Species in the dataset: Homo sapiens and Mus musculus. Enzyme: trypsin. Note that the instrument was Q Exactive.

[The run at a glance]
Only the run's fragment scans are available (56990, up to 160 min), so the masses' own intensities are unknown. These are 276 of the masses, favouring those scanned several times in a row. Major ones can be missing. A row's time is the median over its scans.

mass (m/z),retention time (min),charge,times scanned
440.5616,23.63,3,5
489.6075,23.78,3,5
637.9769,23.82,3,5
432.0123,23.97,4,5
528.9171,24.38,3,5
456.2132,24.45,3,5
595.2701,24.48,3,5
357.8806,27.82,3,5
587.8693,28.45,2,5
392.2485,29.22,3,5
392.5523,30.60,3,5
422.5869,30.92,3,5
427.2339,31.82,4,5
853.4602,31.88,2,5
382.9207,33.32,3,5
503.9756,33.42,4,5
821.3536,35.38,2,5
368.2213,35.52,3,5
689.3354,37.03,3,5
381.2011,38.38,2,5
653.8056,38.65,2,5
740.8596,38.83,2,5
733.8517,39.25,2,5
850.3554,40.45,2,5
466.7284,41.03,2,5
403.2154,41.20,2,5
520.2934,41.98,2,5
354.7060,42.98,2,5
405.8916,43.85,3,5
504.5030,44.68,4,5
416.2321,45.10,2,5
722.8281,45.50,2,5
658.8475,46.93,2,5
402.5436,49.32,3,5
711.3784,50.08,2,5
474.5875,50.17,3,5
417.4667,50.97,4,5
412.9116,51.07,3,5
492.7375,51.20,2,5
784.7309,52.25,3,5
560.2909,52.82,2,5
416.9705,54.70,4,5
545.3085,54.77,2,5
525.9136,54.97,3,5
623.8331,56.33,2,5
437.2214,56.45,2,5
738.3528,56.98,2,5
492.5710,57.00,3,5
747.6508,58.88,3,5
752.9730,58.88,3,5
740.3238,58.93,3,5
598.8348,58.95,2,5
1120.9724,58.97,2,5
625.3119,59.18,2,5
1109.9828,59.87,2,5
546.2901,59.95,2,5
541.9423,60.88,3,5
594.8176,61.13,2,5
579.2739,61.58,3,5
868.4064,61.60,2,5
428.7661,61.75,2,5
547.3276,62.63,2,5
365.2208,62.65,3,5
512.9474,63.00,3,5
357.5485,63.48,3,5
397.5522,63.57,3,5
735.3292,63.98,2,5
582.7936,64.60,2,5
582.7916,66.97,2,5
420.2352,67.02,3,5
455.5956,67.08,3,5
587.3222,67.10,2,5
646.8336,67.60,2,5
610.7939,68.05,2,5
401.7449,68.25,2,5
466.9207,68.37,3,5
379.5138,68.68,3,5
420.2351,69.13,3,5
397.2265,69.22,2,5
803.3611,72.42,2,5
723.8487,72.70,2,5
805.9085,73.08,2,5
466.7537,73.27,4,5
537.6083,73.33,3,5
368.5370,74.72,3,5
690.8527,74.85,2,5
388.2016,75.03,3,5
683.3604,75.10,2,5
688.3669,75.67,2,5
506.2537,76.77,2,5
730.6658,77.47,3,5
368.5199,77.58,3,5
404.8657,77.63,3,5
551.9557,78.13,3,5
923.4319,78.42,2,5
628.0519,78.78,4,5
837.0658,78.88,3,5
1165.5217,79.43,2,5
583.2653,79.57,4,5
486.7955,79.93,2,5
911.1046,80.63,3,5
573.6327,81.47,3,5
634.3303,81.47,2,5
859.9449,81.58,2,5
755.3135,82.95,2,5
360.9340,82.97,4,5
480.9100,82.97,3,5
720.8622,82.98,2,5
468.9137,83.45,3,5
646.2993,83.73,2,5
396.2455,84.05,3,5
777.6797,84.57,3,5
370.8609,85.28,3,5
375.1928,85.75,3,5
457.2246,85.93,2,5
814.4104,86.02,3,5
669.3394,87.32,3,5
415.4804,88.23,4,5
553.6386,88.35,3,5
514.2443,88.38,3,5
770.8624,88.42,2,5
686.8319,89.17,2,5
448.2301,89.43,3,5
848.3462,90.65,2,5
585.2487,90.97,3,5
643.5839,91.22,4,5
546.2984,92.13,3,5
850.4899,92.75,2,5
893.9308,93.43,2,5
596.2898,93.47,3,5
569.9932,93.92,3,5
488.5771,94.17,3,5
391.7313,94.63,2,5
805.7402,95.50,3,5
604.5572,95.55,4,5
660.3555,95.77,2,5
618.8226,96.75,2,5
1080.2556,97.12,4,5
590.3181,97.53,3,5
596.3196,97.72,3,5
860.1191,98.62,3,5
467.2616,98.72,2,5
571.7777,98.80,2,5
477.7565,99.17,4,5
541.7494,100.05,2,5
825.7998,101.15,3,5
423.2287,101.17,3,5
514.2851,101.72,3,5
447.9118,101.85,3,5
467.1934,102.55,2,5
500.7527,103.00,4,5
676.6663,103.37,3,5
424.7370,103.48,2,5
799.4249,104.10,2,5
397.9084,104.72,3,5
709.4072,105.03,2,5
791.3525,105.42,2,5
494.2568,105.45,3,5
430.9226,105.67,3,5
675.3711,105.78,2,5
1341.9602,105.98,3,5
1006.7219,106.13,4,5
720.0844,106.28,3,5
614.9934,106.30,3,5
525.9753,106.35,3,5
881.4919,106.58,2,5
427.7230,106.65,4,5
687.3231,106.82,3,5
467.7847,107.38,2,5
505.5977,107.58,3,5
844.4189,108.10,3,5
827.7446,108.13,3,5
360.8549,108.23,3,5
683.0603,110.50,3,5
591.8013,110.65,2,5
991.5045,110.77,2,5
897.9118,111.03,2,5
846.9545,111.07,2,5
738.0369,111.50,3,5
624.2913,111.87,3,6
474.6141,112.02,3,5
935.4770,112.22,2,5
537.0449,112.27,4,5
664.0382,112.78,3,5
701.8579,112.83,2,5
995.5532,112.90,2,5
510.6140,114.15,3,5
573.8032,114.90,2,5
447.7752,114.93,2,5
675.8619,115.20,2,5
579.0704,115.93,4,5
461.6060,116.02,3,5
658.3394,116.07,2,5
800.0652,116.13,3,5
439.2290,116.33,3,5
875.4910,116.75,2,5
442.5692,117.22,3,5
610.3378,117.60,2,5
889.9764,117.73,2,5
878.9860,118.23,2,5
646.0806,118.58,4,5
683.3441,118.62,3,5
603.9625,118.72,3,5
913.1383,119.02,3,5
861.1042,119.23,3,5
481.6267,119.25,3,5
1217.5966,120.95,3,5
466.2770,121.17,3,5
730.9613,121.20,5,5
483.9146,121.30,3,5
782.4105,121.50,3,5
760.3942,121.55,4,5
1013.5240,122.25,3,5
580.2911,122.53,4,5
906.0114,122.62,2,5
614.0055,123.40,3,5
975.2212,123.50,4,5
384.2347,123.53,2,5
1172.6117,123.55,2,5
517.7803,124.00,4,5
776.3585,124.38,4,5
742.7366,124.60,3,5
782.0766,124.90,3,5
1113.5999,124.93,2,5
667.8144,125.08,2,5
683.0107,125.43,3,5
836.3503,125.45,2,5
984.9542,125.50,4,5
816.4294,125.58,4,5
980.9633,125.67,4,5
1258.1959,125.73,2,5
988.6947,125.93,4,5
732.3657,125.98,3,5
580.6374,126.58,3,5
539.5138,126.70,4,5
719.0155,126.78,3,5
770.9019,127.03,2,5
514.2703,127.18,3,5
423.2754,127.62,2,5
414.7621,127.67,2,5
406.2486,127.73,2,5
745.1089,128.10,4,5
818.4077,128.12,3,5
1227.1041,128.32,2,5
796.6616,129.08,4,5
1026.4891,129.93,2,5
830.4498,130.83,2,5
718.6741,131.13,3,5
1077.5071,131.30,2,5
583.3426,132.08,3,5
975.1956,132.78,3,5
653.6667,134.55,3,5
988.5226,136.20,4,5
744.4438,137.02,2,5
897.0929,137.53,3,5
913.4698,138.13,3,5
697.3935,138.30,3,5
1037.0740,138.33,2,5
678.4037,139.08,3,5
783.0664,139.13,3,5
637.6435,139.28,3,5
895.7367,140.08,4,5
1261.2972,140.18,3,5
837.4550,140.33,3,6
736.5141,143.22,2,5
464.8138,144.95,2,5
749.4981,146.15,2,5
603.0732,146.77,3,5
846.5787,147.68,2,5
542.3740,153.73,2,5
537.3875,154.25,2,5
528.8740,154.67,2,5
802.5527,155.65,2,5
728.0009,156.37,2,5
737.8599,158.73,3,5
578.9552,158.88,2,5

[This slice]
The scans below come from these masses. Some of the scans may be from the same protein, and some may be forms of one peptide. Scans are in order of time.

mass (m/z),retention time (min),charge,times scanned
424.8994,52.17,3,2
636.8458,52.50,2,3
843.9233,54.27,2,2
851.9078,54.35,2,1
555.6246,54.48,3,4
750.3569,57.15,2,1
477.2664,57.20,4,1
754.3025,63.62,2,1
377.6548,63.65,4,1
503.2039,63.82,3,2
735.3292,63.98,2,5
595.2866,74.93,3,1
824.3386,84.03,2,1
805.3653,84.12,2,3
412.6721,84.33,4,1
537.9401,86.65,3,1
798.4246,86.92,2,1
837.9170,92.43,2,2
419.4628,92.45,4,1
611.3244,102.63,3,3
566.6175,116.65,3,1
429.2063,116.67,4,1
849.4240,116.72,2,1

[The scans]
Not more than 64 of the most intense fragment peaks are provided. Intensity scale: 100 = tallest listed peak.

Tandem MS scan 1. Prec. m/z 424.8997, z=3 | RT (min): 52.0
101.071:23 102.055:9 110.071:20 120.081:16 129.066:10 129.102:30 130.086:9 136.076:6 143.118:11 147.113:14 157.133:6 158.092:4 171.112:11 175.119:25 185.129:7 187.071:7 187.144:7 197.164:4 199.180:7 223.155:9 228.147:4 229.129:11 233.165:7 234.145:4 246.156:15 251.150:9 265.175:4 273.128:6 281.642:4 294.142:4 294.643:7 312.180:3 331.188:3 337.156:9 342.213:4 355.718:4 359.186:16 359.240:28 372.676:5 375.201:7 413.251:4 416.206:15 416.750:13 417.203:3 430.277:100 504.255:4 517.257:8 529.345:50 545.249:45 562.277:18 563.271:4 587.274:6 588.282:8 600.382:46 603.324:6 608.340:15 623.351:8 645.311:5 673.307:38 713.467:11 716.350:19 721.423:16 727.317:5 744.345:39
Rank 1: RAMGEQAVALAR (very strong, 99%)
From: Propionyl-CoA carboxylase alpha chain, mitochondrial (PCCA, P05165)
Ion assignments: 101.071 is Q immonium | 102.055 is E immonium | 143.118 is int. AV-CO | 157.133 is int. AL-CO | 158.092 is y1-NH3 | 171.112 is int. AV | 175.119 is y1 | 185.129 is int. AL | 187.071 is int. GE | 228.147 is b2 | 229.129 is y2-NH3 | 246.156 is y2 | 265.175 is y5²⁺ | 273.128 is b5²⁺ | 331.188 is a3 | 337.156 is b6²⁺ | 342.213 is y3-NH3 | 359.186 is b3 | 359.240 is y3 | 372.676 is b7²⁺ | 413.251 is y4-NH3 | 416.206 is b4 | 430.277 is y4 | 517.257 is a5 | 529.345 is y5 | 545.249 is b5 | 600.382 is y6 | 645.311 is a6 | 673.307 is b6 | 716.350 is a7 | 727.317 is b7-NH3 | 744.345 is b7

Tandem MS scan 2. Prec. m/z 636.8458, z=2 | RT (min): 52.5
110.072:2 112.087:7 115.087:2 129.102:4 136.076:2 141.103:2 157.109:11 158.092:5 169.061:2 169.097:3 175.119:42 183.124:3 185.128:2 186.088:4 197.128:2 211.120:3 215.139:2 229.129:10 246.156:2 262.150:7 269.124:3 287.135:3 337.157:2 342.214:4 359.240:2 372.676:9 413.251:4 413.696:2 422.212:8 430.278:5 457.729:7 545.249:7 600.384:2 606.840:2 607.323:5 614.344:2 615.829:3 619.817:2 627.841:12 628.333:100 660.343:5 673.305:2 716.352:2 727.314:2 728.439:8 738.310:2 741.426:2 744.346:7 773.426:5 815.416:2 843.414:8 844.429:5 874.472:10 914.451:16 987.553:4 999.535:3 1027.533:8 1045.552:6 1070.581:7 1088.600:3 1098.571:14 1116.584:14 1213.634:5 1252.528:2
The same neutral mass as scan 1, at another charge. Recurring here: scan 1's b6²⁺, b7, b7²⁺, y1, y2, y3, y4 and y6.
Rank 1: RAMGEQAVALAR (very strong, 99%)
From: Propionyl-CoA carboxylase alpha chain, mitochondrial (PCCA, P05165)
Ion assignments: 112.087 is R-NH3 immonium | 157.109 is y1-H2O | 158.092 is y1-NH3 | 175.119 is y1 | 185.128 is int. AL | 211.120 is b2-NH3 | 229.129 is y2-NH3 | 246.156 is y2 | 337.157 is b6²⁺ | 342.214 is y3-NH3 | 359.240 is y3 | 372.676 is b7²⁺ | 413.251 is y4-NH3 | 413.696 is b8-NH3²⁺ | 422.212 is b8²⁺ | 430.278 is y4 | 457.729 is b9²⁺ | 545.249 is b5 | 600.384 is y6 | 627.841 is parent-H2O²⁺ | 628.333 is parent-NH3²⁺ | 673.305 is b6 | 716.352 is a7 | 727.314 is b7-NH3 | 728.439 is y7 | 744.346 is b7 | 815.416 is a8 | 843.414 is b8 | 914.451 is b9 | 999.535 is a10 | 1027.533 is b10 | 1045.552 is y10 | 1070.581 is a11 | 1098.571 is b11 | 1116.584 is y11

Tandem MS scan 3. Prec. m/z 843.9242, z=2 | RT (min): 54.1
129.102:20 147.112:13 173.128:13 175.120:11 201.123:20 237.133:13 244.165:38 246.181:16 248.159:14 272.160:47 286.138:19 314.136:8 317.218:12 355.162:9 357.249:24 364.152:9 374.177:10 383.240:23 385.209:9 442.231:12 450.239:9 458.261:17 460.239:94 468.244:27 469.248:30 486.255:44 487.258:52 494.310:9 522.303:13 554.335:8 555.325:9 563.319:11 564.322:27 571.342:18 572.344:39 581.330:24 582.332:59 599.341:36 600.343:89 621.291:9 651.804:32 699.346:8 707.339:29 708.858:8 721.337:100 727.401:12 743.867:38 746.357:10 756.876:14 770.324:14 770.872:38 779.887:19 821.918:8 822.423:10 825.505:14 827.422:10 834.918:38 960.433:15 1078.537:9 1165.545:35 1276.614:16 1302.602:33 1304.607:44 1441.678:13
Rank 1: TVAIHSDVDASSVHVK, carrying a sodium ion in place of a proton (+21.982 Da) at an undetermined site (strong, 90%)
From: Propionyl-CoA carboxylase alpha chain, mitochondrial (PCCA, P05165)
Ion assignments: 129.102 is y1-H2O | 147.112 is y1 | 173.128 is a2 | 201.123 is b2 | 244.165 is a3 | 246.181 is y2 | 272.160 is b3 | 383.240 is y3 | 494.310 is a5 | 522.303 is b5 | 651.804 is y12²⁺ | 699.346 is y13-H2O²⁺ | 721.337 is b14²⁺ | 727.401 is y7 | 743.867 is y14²⁺ | 770.872 is b15²⁺ | 834.918 is parent-H2O²⁺ | 960.433 is b9 | 1165.545 is y11 | 1276.614 is a13 | 1302.602 is y12 | 1304.607 is b13 | 1441.678 is b14

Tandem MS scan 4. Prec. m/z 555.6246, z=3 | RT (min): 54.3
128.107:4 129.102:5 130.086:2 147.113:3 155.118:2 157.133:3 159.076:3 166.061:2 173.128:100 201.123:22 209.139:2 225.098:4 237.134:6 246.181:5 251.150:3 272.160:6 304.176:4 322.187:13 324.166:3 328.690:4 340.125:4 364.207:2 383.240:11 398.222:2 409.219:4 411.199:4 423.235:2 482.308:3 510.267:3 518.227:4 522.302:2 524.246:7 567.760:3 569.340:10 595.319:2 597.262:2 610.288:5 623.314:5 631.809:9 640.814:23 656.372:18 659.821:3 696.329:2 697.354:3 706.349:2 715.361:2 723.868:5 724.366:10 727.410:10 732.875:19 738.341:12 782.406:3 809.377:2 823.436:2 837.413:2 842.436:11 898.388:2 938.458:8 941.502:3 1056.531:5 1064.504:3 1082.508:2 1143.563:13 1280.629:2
Relative to scan 3, this peptide measures about 21.98 Da lighter. The peaks in common include that scan's b2, b3, b5, y1, y2, y3 and y7. Shifted by that mass, divided by the ion's charge: scan 3's b9 to 938.458, y11 to 1143.563, y12 to 1280.629, y12²⁺ to 640.814, y14²⁺ to 732.875.
Rank 1: TVAIHSDVDASSVHVK (very strong, 99%)
From: Propionyl-CoA carboxylase alpha chain, mitochondrial (PCCA, P05165)
Ion assignments: 129.102 is y1-H2O | 130.086 is y1-NH3 | 147.113 is y1 | 159.076 is int. AS | 173.128 is a2 | 201.123 is b2 | 209.139 is int. VH-CO | 225.098 is int. HS | 237.134 is int. VH | 246.181 is y2 | 251.150 is int. IH | 272.160 is b3 | 322.187 is int. AIH | 324.166 is int. SVH | 328.690 is y6²⁺ | 340.125 is int. HSD | 364.207 is y7²⁺ | 383.240 is y3 | 409.219 is int. AIHS | 411.199 is int. SSVH | 423.235 is int. SVHV | 482.308 is y4 | 522.302 is b5 | 569.340 is y5 | 631.809 is y12-H2O²⁺ | 640.814 is y12²⁺ | 656.372 is y6 | 697.354 is y13²⁺ | 706.349 is b7-H2O | 723.868 is y14-H2O²⁺ | 724.366 is b7 | 727.410 is y7 | 732.875 is y14²⁺ | 782.406 is y15²⁺ | 823.436 is b8 | 842.436 is y8 | 938.458 is b9 | 941.502 is y9 | 1056.531 is y10 | 1143.563 is y11 | 1280.629 is y12

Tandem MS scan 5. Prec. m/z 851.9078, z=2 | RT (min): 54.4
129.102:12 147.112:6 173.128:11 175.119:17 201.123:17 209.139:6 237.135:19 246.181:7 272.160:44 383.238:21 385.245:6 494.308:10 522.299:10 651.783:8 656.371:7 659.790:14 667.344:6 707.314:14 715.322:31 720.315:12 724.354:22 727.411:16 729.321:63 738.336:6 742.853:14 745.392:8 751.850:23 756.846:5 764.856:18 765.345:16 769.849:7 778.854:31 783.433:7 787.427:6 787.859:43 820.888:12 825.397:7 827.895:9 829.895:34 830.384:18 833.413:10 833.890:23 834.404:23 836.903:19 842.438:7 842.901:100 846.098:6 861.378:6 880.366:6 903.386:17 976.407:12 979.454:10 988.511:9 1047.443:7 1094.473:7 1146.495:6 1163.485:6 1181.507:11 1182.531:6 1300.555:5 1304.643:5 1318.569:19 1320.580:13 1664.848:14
Rank 1: unknown

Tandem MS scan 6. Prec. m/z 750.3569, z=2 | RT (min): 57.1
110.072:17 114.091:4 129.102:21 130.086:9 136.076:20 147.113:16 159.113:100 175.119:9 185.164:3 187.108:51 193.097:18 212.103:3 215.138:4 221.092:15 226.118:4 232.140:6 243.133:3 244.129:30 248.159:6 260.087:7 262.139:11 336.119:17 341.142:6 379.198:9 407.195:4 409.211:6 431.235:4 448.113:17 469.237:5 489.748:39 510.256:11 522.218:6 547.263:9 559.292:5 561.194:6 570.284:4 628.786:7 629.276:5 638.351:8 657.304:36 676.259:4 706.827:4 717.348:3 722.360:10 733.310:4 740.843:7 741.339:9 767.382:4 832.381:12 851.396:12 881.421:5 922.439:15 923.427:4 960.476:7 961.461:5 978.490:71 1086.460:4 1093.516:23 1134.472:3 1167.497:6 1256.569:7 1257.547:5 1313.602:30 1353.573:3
Rank 1: SVGYDPNEKTFDK (very strong, 99%)
From: Propionyl-CoA carboxylase alpha chain, mitochondrial (PCCA, P05165)
Ion assignments: 129.102 is y1-H2O | 130.086 is y1-NH3 | 136.076 is Y immonium | 147.113 is y1 | 159.113 is a2 | 187.108 is b2 | 193.097 is int. GY-CO | 212.103 is int. PN | 221.092 is int. GY | 226.118 is b3-H2O | 244.129 is b3 | 262.139 is y2 | 336.119 is int. GYD | 379.198 is a4 | 407.195 is b4 | 409.211 is y3 | 469.237 is int. PNEK | 489.748 is y8²⁺ | 510.256 is y4 | 522.218 is b5 | 547.263 is y9²⁺ | 570.284 is int. PNEKT | 628.786 is y10²⁺ | 638.351 is y5 | 657.304 is y11²⁺ | 733.310 is b7 | 960.476 is y8-H2O | 961.461 is y8-NH3 | 978.490 is y8 | 1093.516 is y9 | 1256.569 is y10 | 1313.602 is y11

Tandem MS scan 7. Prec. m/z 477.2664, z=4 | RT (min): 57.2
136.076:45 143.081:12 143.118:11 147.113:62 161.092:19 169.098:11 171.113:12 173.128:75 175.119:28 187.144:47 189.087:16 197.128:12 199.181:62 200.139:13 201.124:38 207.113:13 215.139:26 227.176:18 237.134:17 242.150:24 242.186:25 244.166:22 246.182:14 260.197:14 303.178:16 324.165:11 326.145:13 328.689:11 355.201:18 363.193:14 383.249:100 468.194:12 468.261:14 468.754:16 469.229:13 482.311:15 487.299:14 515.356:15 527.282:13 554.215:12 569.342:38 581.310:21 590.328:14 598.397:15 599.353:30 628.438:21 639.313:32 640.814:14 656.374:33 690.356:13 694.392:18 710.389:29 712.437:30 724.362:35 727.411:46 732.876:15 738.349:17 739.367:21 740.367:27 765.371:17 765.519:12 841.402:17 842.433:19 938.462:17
Compared with scan 4, this peptide measures about 241.18 Da heavier. The peaks in common include scan 4's y4, y5, y6, y6²⁺, y7, y8, y12²⁺ and y14²⁺.
Rank 1: IKTVAIHSDVDASSVHVK (very strong, 99%)
From: Propionyl-CoA carboxylase alpha chain, mitochondrial (PCCA, P05165)
Ion assignments: 147.113 is y1 | 242.186 is b2 | 246.182 is y2 | 324.165 is int. SVH | 328.689 is y6²⁺ | 355.201 is y7-H2O²⁺ | 482.311 is y4 | 569.342 is y5 | 581.310 is b11-H2O²⁺ | 590.328 is b11²⁺ | 640.814 is y12²⁺ | 656.374 is y6 | 710.389 is y7-NH3 | 724.362 is y14-NH3²⁺ | 727.411 is y7 | 732.876 is y14²⁺ | 842.433 is y8

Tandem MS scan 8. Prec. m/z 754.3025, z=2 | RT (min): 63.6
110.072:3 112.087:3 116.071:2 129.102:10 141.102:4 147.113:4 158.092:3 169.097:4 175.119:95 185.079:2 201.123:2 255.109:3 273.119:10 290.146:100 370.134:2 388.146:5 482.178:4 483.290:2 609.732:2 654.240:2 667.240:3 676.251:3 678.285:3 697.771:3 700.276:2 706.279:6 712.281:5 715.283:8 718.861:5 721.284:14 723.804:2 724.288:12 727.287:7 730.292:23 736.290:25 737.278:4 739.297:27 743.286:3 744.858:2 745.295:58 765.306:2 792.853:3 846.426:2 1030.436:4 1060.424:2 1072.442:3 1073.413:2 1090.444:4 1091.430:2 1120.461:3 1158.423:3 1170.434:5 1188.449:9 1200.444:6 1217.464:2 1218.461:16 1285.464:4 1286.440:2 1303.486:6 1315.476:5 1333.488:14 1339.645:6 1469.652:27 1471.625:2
Rank 1: unidentified

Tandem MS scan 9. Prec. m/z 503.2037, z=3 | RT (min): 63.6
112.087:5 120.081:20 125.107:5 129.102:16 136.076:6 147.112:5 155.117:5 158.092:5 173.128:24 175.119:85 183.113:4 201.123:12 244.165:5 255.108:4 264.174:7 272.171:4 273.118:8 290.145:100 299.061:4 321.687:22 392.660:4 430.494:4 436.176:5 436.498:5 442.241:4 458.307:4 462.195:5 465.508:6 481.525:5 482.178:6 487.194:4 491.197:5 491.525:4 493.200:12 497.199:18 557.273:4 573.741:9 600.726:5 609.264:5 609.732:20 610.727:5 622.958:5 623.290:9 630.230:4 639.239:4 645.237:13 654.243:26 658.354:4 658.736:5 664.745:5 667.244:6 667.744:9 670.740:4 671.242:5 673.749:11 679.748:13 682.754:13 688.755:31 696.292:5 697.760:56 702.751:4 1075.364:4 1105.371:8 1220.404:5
Rank 1: LSSQEAASSFGDDR with a calcium ion in place of two protons (+37.947 Da); the site is not settled (strong, 90%)
From: Propionyl-CoA carboxylase alpha chain, mitochondrial (PCCA, P05165)
Ion assignments: 112.087 is R-NH3 immonium | 120.081 is F immonium | 158.092 is y1-NH3 | 173.128 is a2 | 175.119 is y1 | 183.113 is b2-H2O | 201.123 is b2 | 273.118 is y2-NH3 | 290.145 is y2 | 436.498 is y12³⁺ | 462.195 is y4 | 465.508 is y13³⁺ | 497.199 is parent-H2O³⁺ | 609.264 is y5 | 610.727 is y11²⁺ | 645.237 is y12-H2O²⁺ | 654.243 is b6 | 688.755 is y13-H2O²⁺ | 696.292 is y6 | 697.760 is y13²⁺ | 1075.364 is y10-NH3

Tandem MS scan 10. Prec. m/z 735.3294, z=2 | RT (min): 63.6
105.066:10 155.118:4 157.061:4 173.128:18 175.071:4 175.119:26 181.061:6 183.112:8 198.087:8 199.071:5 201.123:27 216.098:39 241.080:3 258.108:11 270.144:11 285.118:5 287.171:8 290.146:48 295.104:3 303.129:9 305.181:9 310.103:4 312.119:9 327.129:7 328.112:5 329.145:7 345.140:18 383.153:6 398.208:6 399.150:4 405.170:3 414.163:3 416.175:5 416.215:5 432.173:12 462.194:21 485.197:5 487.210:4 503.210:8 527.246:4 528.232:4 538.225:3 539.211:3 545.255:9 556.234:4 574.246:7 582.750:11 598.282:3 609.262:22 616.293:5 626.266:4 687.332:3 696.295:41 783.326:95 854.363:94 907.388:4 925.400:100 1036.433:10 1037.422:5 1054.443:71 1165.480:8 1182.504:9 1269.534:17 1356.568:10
Compared with scan 9, this peptide measures about 37.95 Da lighter. Shared peaks include that scan's b2, y1, y2, y4, y5 and y6. Moved by the same mass: scan 9's b6 to 616.293.
Rank 1: LSSQEAASSFGDDR (very strong, 99%)
From: Propionyl-CoA carboxylase alpha chain, mitochondrial (PCCA, P05165)
Ion assignments: 157.061 is int. SS-H2O | 173.128 is a2 | 175.071 is int. SS | 175.119 is y1 | 183.112 is b2-H2O | 198.087 is int. SQ-H2O | 201.123 is b2 | 216.098 is int. SQ | 258.108 is int. QE | 270.144 is b3-H2O | 285.118 is int. SSQ-H2O | 290.146 is y2 | 303.129 is int. SSQ | 327.129 is int. SQE-H2O | 329.145 is int. QEA | 345.140 is int. SQE | 405.170 is y3 | 416.175 is int. SQEA | 416.215 is b4 | 432.173 is int. SSQE | 462.194 is y4 | 527.246 is b5-H2O | 528.232 is b5-NH3 | 545.255 is b5 | 582.750 is y11-H2O²⁺ | 598.282 is b6-H2O | 609.262 is y5 | 616.293 is b6 | 626.266 is y12-H2O²⁺ | 687.332 is b7 | 696.295 is y6 | 783.326 is y7 | 854.363 is y8 | 907.388 is y9-H2O | 925.400 is y9 | 1036.433 is y10-H2O | 1037.422 is y10-NH3 | 1054.443 is y10 | 1165.480 is y11-NH3 | 1182.504 is y11 | 1269.534 is y12 | 1356.568 is y13

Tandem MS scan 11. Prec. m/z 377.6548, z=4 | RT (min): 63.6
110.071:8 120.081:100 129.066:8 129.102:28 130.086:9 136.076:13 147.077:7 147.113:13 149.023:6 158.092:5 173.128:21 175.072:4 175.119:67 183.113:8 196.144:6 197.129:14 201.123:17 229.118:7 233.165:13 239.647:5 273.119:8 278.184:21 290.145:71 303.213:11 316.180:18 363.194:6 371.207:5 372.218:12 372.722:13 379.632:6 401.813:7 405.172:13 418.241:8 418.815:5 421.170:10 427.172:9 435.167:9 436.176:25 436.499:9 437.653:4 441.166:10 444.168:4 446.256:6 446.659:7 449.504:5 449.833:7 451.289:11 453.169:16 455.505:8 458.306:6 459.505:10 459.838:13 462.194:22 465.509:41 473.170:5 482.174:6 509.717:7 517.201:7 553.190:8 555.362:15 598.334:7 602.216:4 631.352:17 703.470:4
The same neutral mass and time as scan 9, whose b2, y2, y4, y12³⁺ and y13³⁺ recur. So this is probably the same peptide, although on its own this scan gives no match.
Rank 1: no reliable match

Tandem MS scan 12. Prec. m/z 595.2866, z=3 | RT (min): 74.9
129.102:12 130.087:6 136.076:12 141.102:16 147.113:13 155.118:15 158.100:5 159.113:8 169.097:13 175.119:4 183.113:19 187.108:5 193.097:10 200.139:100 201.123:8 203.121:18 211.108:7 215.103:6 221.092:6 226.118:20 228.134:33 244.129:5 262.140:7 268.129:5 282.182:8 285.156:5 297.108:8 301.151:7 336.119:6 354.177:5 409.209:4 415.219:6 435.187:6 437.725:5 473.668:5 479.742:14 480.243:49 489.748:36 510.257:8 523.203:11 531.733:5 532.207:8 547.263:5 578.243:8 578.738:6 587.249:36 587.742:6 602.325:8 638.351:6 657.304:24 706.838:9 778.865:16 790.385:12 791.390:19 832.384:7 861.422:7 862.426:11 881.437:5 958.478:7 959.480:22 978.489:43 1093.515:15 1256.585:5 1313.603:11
Compared with scan 6, this peptide measures about 284.14 Da heavier. The peaks in common include that scan's y5, y8, y8²⁺, y9, y9²⁺, y10, y11 and y11²⁺.
Rank 1: NLGSVGYDPNEKTFDK (very strong, 99%)
From: Propionyl-CoA carboxylase alpha chain, mitochondrial (PCCA, P05165)
Ion assignments: 129.102 is y1-H2O | 130.087 is y1-NH3 | 136.076 is Y immonium | 147.113 is y1 | 159.113 is int. SV-CO | 169.097 is int. SV-H2O | 187.108 is int. SV | 193.097 is int. GY-CO | 200.139 is a2 | 211.108 is b2-NH3 | 221.092 is int. GY | 228.134 is b2 | 244.129 is y2-H2O | 262.140 is y2 | 268.129 is b3-NH3 | 285.156 is b3 | 301.151 is int. GSVG | 336.119 is int. GYD | 354.177 is b4-H2O | 409.209 is y3 | 435.187 is int. VGYD | 489.748 is y8²⁺ | 510.257 is y4 | 547.263 is y9²⁺ | 638.351 is y5 | 657.304 is y11²⁺ | 706.838 is y12²⁺ | 778.865 is y14²⁺ | 881.437 is y7 | 978.489 is y8 | 1093.515 is y9 | 1256.585 is y10 | 1313.603 is y11
Probable co-eluting peptide: MVPAGMGAGLER (2+, m/z 594.80): 175.119 is y1 | 602.325 is y6 | 790.385 is y8 | 861.422 is y9 | 958.478 is y10

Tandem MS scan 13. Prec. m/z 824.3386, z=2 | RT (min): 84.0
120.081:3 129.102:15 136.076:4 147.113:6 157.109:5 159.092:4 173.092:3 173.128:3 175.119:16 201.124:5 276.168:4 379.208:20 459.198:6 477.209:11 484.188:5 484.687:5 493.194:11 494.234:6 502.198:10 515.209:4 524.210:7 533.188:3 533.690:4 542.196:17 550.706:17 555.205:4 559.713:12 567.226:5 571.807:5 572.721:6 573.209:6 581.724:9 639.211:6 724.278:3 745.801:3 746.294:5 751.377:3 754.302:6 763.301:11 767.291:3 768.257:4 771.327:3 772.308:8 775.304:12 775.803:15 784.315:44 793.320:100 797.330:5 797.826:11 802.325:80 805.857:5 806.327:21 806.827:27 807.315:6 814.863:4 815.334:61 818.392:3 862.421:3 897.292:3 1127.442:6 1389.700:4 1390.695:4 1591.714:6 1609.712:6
Rank 1: IAWDDEETRDGFR + a calcium ion in place of two protons (+37.947 Da) (site open) (weak, 60%); else another sequence or form (weak, 40%)
From: Propionyl-CoA carboxylase alpha chain, mitochondrial (PCCA, P05165), if the peptide is right
Ion assignments: 120.081 is F immonium | 157.109 is y1-H2O | 159.092 is W immonium | 175.119 is y1 | 379.208 is y3 | 477.209 is y4-NH3 | 494.234 is y4 | 639.211 is b5 | 751.377 is y6 | 768.257 is b6 | 815.334 is parent-H2O²⁺ | 862.421 is y7-H2O | 897.292 is b7

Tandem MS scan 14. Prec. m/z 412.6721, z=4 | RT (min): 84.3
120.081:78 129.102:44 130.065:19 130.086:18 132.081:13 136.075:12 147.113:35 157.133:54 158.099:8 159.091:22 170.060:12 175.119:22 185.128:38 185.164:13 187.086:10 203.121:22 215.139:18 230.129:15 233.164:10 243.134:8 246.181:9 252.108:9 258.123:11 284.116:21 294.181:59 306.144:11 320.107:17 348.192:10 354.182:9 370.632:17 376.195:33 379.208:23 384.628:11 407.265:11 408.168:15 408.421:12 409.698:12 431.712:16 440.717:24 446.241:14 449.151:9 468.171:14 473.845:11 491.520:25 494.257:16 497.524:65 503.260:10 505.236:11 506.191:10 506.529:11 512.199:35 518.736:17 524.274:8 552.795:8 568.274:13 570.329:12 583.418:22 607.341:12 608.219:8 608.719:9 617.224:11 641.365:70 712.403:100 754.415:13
Rank 1: IAWDDEETRDGFR, carrying a calcium ion in place of two protons (+37.947 Da) at an undetermined site (strong, 90%)
From: Propionyl-CoA carboxylase alpha chain, mitochondrial (PCCA, P05165)
Ion assignments: 120.081 is F immonium | 157.133 is a2 | 159.091 is W immonium | 175.119 is y1 | 185.128 is b2 | 376.195 is y6²⁺ | 379.208 is y3 | 408.168 is parent-H2O⁴⁺ | 408.421 is parent-H2O⁴⁺+i | 431.712 is y7-H2O²⁺ | 440.717 is y7²⁺ | 505.236 is y8²⁺ | 512.199 is y12³⁺

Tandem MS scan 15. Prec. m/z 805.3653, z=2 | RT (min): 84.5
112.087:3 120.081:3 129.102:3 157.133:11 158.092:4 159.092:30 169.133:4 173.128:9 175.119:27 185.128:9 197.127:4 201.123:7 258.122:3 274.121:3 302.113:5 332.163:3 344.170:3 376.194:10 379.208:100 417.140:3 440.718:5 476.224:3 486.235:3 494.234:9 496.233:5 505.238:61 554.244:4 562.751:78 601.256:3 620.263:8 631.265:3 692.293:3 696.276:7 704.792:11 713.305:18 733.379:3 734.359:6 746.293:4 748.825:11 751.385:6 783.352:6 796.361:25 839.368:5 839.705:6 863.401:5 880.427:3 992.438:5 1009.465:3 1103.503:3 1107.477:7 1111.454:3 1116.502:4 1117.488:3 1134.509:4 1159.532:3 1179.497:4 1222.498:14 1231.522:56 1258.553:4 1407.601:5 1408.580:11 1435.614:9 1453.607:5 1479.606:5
Against scan 14, the neutral mass is about 37.94 Da lighter. The peaks in common include that scan's b2, y1, y3, y6²⁺, y7²⁺ and y8²⁺.
Rank 1: IAWDDEETRDGFR (very strong, 99%)
From: Propionyl-CoA carboxylase alpha chain, mitochondrial (PCCA, P05165)
Ion assignments: 112.087 is R-NH3 immonium | 120.081 is F immonium | 157.133 is a2 | 158.092 is y1-NH3 | 159.092 is W immonium | 175.119 is y1 | 185.128 is b2 | 258.122 is int. AW | 302.113 is int. WD | 376.194 is y6²⁺ | 379.208 is y3 | 417.140 is int. WDD | 440.718 is y7²⁺ | 476.224 is y4-H2O | 486.235 is b4 | 494.234 is y4 | 496.233 is y8-H2O²⁺ | 505.238 is y8²⁺ | 554.244 is y9-NH3²⁺ | 562.751 is y9²⁺ | 601.256 is b5 | 620.263 is y10²⁺ | 704.792 is y11-NH3²⁺ | 713.305 is y11²⁺ | 733.379 is y6-H2O | 734.359 is y6-NH3 | 748.825 is y12²⁺ | 751.385 is y6 | 796.361 is parent-H2O²⁺ | 863.401 is y7-NH3 | 880.427 is y7 | 992.438 is y8-NH3 | 1009.465 is y8 | 1107.477 is y9-NH3 | 1116.502 is b9 | 1222.498 is y10-NH3 | 1231.522 is b10 | 1407.601 is y11-H2O | 1408.580 is y11-NH3 | 1435.614 is b12 | 1479.606 is y12-NH3

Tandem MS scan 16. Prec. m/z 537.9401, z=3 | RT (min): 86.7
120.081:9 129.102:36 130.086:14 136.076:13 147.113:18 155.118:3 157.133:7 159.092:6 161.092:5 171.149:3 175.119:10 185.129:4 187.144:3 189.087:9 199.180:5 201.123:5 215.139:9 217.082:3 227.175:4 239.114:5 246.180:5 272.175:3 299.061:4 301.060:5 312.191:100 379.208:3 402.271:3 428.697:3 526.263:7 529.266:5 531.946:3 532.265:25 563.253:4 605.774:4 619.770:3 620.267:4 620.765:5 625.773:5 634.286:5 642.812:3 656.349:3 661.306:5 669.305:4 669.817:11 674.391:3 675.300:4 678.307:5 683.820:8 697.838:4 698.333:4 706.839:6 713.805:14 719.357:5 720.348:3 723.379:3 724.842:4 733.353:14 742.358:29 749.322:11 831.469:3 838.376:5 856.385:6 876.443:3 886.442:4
Rank 1: KAEVNTIPGFDGVVK + a calcium ion in place of two protons (+37.947 Da) (site open) (strong, 90%)
From: Propionyl-CoA carboxylase alpha chain, mitochondrial (PCCA, P05165)
Ion assignments: 120.081 is F immonium | 129.102 is y1-H2O | 130.086 is y1-NH3 | 147.113 is y1 | 246.180 is y2 | 312.191 is int. TIP | 402.271 is y4 | 428.697 is y8²⁺ | 532.265 is parent-NH3³⁺ | 605.774 is b11²⁺ | 625.773 is b12-NH3²⁺ | 634.286 is b12²⁺ | 675.300 is b13-NH3²⁺ | 683.820 is b13²⁺ | 697.838 is y13-H2O²⁺ | 698.333 is y13-NH3²⁺ | 706.839 is y13²⁺ | 724.842 is b14-NH3²⁺ | 733.353 is b14²⁺ | 742.358 is y14²⁺ | 838.376 is y8-H2O | 856.385 is y8

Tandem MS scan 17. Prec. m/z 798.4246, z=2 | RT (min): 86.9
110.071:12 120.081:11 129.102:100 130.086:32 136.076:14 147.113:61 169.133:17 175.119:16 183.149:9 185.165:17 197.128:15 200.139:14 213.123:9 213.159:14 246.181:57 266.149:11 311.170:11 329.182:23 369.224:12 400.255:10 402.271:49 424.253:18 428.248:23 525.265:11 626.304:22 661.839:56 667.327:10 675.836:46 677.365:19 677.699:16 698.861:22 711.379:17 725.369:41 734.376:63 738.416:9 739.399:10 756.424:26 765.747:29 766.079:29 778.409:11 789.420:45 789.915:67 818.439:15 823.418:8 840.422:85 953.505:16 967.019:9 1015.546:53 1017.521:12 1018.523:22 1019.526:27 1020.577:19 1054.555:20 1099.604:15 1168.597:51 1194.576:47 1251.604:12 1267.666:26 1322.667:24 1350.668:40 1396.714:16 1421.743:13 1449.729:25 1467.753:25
Compared with scan 16, this peptide measures about 15.96 Da lighter. The peaks in common include scan 16's y1, y2 and y4. Shifted by that mass, divided by the ion's charge: that scan's b12²⁺ to 626.304, b13²⁺ to 675.836, b14²⁺ to 725.369, y8 to 840.422, y13²⁺ to 698.861.
Rank 1: KAEVNTIPGFDGVVK and a sodium ion in place of a proton (+21.982 Da), position not fixed by the fragments (strong, 90%)
From: Propionyl-CoA carboxylase alpha chain, mitochondrial (PCCA, P05165)
Ion assignments: 120.081 is F immonium | 129.102 is y1-H2O | 130.086 is y1-NH3 | 147.113 is y1 | 200.139 is b2 | 246.181 is y2 | 311.170 is b3-H2O | 329.182 is b3 | 400.255 is a4 | 402.271 is y4 | 428.248 is b4 | 525.265 is b5-NH3 | 626.304 is b12²⁺ | 667.327 is b13-NH3²⁺ | 675.836 is b13²⁺ | 698.861 is y13²⁺ | 725.369 is b14²⁺ | 734.376 is y14²⁺ | 738.416 is b7-H2O | 739.399 is b7-NH3 | 756.424 is b7 | 789.420 is parent-H2O²⁺ | 789.915 is parent-NH3²⁺ | 840.422 is y8 | 953.505 is y9 | 1054.555 is y10 | 1168.597 is y11 | 1194.576 is b11 | 1251.604 is b12 | 1267.666 is y12 | 1322.667 is a13 | 1350.668 is b13 | 1396.714 is y13 | 1421.743 is a14 | 1449.729 is b14 | 1467.753 is y14

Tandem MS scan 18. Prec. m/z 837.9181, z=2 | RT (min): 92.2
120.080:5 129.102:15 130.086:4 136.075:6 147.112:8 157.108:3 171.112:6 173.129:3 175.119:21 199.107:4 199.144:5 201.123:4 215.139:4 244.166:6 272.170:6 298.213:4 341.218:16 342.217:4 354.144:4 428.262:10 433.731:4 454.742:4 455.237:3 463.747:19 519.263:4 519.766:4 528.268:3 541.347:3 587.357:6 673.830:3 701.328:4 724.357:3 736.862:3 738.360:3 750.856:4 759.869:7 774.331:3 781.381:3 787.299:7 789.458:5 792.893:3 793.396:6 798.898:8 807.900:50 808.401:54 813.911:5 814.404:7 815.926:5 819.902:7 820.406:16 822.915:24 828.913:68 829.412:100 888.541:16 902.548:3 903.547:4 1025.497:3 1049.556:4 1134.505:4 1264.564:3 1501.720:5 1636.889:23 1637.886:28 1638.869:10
Rank 1: LSQYQEPLHLPGVR + a calcium ion in place of two protons (+37.947 Da) (site open) (weak, 45%); else LSQYQEPIHLPGVR + a calcium ion in place of two protons (+37.947 Da) (site open) (weak, 45%)
From: Propionyl-CoA carboxylase alpha chain, mitochondrial (PCCA, P05165)
Ion assignments under the best match: 136.075 is Y immonium | 157.108 is y1-H2O | 173.129 is a2 | 175.119 is y1 | 201.123 is b2 | 428.262 is y4 | 519.263 is y9-H2O²⁺ | 519.766 is y9-H2O²⁺+i | 528.268 is y9²⁺ | 541.347 is y5 | 673.830 is y11²⁺ | 701.328 is b12²⁺ | 750.856 is b13²⁺ | 781.381 is y13²⁺ | 787.299 is b6 | 828.913 is parent-H2O²⁺ | 829.412 is parent-NH3²⁺ | 888.541 is y8 | 1134.505 is b9

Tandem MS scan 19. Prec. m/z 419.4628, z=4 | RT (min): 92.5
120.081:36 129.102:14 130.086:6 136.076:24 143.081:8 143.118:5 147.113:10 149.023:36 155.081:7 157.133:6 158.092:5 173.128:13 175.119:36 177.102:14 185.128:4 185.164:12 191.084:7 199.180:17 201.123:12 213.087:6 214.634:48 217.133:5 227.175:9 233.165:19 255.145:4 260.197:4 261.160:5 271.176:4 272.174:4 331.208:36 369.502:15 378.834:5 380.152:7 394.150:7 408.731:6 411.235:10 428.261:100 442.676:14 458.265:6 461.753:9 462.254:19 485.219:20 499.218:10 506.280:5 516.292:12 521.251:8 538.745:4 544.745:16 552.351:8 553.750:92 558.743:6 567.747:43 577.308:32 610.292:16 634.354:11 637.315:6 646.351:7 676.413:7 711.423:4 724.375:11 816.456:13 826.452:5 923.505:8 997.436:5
Rank 1: LSQYQEPLHLPGVR and a calcium ion in place of two protons (+37.947 Da), position not fixed by the fragments (weak, 45%); else LSQYQEPIHLPGVR + a calcium ion in place of two protons (+37.947 Da) (site open) (weak, 45%)
From: Propionyl-CoA carboxylase alpha chain, mitochondrial (PCCA, P05165)
Ion assignments under the best match: 136.076 is Y immonium | 158.092 is y1-NH3 | 173.128 is a2 | 175.119 is y1 | 201.123 is b2 | 214.634 is y4²⁺ | 271.176 is y5²⁺ | 331.208 is y3 | 411.235 is y4-NH3 | 428.261 is y4 | 521.251 is y13³⁺ | 558.743 is b9-H2O²⁺ | 567.747 is b9²⁺ | 997.436 is b8

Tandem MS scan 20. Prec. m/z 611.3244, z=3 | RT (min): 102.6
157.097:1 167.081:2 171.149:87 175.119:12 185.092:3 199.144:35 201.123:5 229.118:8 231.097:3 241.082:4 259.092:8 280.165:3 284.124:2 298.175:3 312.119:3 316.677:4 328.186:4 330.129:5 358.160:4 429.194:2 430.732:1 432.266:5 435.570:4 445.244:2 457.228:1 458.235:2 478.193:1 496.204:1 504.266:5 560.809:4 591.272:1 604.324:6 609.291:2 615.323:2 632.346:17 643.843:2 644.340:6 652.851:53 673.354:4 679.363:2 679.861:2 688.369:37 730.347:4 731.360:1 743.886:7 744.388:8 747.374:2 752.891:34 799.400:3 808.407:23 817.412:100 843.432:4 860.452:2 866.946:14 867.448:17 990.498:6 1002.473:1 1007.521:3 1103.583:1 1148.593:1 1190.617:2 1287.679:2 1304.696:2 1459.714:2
Rank 1: VVEEAPSIFLDAETRR (very strong, 99%)
From: Propionyl-CoA carboxylase alpha chain, mitochondrial (PCCA, P05165)
Ion assignments: 157.097 is int. PS-CO | 167.081 is int. PS-H2O | 171.149 is a2 | 175.119 is y1 | 185.092 is int. PS | 199.144 is b2 | 201.123 is int. SI | 229.118 is int. VE | 231.097 is int. ET | 241.082 is int. EE-H2O | 259.092 is int. EE | 280.165 is int. PSI-H2O | 298.175 is int. PSI | 312.119 is int. EEA-H2O | 316.677 is y5²⁺ | 328.186 is b3 | 330.129 is int. EEA | 358.160 is int. VEE | 430.732 is y7²⁺ | 432.266 is y3 | 445.244 is int. PSIF | 457.228 is b4 | 458.235 is int. AETR | 504.266 is y8²⁺ | 560.809 is y9²⁺ | 604.324 is y10²⁺ | 615.323 is y5-NH3 | 632.346 is y5 | 643.843 is y11-H2O²⁺ | 644.340 is y11-NH3²⁺ | 652.851 is y11²⁺ | 673.354 is int. PSIFLD | 679.363 is y12-H2O²⁺ | 679.861 is y12-NH3²⁺ | 688.369 is y12²⁺ | 730.347 is y6-NH3 | 743.886 is y13-H2O²⁺ | 744.388 is y13-H2O²⁺+i | 747.374 is y6 | 752.891 is y13²⁺ | 808.407 is y14-H2O²⁺ | 817.412 is y14²⁺ | 843.432 is y7-NH3 | 860.452 is y7 | 866.946 is y15²⁺ | 867.448 is y15²⁺+i | 990.498 is y8-NH3 | 1007.521 is y8 | 1103.583 is y9-NH3 | 1190.617 is y10-NH3 | 1287.679 is y11-NH3 | 1304.696 is y11

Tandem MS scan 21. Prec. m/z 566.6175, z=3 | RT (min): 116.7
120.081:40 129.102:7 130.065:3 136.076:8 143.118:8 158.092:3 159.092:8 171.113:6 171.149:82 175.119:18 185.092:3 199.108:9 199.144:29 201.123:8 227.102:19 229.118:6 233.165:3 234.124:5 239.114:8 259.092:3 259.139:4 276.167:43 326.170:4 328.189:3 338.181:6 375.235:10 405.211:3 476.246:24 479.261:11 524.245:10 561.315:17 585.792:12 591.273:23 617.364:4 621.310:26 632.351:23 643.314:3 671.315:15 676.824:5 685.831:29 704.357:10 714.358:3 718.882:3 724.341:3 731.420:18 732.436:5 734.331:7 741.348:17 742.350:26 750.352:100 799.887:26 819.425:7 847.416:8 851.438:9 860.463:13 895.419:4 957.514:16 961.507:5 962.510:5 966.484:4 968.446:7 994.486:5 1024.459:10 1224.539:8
Rank 1: none found

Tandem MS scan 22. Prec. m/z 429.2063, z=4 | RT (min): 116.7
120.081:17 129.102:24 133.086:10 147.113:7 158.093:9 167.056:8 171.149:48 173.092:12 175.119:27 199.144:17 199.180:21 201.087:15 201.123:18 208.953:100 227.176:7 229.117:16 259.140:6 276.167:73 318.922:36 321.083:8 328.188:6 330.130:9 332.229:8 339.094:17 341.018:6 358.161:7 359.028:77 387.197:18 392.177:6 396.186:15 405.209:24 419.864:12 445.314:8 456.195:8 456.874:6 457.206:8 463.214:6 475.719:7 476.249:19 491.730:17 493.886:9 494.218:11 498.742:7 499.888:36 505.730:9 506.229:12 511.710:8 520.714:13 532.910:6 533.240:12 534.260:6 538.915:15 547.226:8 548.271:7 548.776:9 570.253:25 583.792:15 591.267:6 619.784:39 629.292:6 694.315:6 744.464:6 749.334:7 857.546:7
Relative to scan 20, this peptide measures about 118.16 Da lighter. The peaks in common include scan 20's b2, b3 and y1. Moved by the same mass, divided by the ion's charge: scan 20's y12²⁺ to 629.292 (y11²⁺ here).
Rank 1: VVEEAPSIFLDAETR plus a calcium ion in place of two protons (+37.947 Da), site not determined (strong, 90%)
From: Propionyl-CoA carboxylase alpha chain, mitochondrial (PCCA, P05165)
Ion assignments: 120.081 is F immonium | 158.093 is y1-NH3 | 171.149 is a2 | 175.119 is y1 | 199.144 is b2 | 259.140 is y2-NH3 | 276.167 is y2 | 328.188 is b3 | 330.130 is int. EEA | 358.161 is int. VEE | 387.197 is y3-H2O | 405.209 is y3 | 476.249 is y4 | 629.292 is y11²⁺ | 749.334 is y13-H2O²⁺

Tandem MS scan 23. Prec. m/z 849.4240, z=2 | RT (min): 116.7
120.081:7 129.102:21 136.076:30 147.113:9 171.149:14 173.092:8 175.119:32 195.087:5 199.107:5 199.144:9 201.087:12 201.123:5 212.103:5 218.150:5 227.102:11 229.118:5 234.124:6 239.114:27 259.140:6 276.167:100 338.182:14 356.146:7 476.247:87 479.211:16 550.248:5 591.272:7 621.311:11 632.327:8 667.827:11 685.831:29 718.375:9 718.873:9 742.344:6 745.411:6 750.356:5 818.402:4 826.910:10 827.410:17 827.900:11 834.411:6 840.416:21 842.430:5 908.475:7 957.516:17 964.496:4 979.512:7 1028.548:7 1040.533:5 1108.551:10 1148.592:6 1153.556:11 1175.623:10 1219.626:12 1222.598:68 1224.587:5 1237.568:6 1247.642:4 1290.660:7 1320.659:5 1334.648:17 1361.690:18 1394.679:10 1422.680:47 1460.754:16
Against scan 22, the neutral mass is about 15.96 Da lighter. Recurring here: that scan's b2, y1, y2 and y4.
Rank 1: VVEEAPSIFLDAETR with a sodium ion in place of a proton (+21.982 Da) (unlocalised) (strong, 90%)
From: Propionyl-CoA carboxylase alpha chain, mitochondrial (PCCA, P05165)
Ion assignments: 120.081 is F immonium | 171.149 is a2 | 173.092 is int. EA-CO | 175.119 is y1 | 199.144 is b2 | 201.087 is int. EA | 201.123 is int. SI | 229.118 is int. LD | 259.140 is y2-NH3 | 276.167 is y2 | 476.247 is y4 | 479.211 is b4 | 550.248 is b5 | 591.272 is y5 | 750.356 is y13²⁺ | 840.416 is parent-H2O²⁺ | 1148.592 is y10 | 1219.626 is y11 | 1222.598 is b11 | 1394.679 is a13 | 1422.680 is b13

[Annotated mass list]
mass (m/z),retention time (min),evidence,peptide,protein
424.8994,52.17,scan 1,RAMGEQAVALAR,PCCA
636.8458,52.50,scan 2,RAMGEQAVALAR,PCCA
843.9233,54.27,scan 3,TVAIHSDVDASSVHVK with a sodium ion in place of a proton (+21.982 Da); the site is not settled,PCCA
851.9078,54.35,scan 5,unknown,-
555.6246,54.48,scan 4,TVAIHSDVDASSVHVK,PCCA
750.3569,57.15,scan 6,SVGYDPNEKTFDK,PCCA
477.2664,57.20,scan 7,IKTVAIHSDVDASSVHVK,PCCA
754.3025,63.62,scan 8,unknown,-
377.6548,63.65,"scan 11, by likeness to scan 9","LSSQEAASSFGDDR, carrying a calcium ion in place of two protons (+37.947 Da) at an undetermined site",PCCA
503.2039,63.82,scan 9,"LSSQEAASSFGDDR, carrying a calcium ion in place of two protons (+37.947 Da) at an undetermined site",PCCA
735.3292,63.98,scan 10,LSSQEAASSFGDDR,PCCA
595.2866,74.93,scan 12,NLGSVGYDPNEKTFDK,PCCA
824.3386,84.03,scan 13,"IAWDDEETRDGFR and a calcium ion in place of two protons (+37.947 Da), position not fixed by the fragments (uncertain)","PCCA, if the peptide is right"
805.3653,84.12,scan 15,IAWDDEETRDGFR,PCCA
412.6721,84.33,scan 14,IAWDDEETRDGFR with a calcium ion in place of two protons (+37.947 Da); the site is not settled,PCCA
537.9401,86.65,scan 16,KAEVNTIPGFDGVVK with a calcium ion in place of two protons (+37.947 Da); the site is not settled,PCCA
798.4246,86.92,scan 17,KAEVNTIPGFDGVVK with a sodium ion in place of a proton (+21.982 Da) (unlocalised),PCCA
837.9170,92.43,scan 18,"LSQYQEPLHLPGVR, carrying a calcium ion in place of two protons (+37.947 Da) at an undetermined site (I or L uncertain)",PCCA
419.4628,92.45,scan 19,"LSQYQEPLHLPGVR and a calcium ion in place of two protons (+37.947 Da), position not fixed by the fragments (I or L uncertain)",PCCA
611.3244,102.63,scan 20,VVEEAPSIFLDAETRR,PCCA
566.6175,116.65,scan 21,unknown,-
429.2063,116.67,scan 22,VVEEAPSIFLDAETR with a calcium ion in place of two protons (+37.947 Da) (unlocalised),PCCA
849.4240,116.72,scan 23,"VVEEAPSIFLDAETR plus a sodium ion in place of a proton (+21.982 Da), site not determined",PCCA

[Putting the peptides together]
- Scans 1, 2, 3, 4, 6, 7, 9, 10, 12, 14, 15, 16, 17, 18, 19, 20, 22 and 23: 11 peptides of Propionyl-CoA carboxylase alpha chain, mitochondrial (PCCA, P05165). These scans cover residues 50-65, 87-104, 186-200, 231-257, 299-325 and 417-430 of its 728 residues. Scan 13 may belong here too.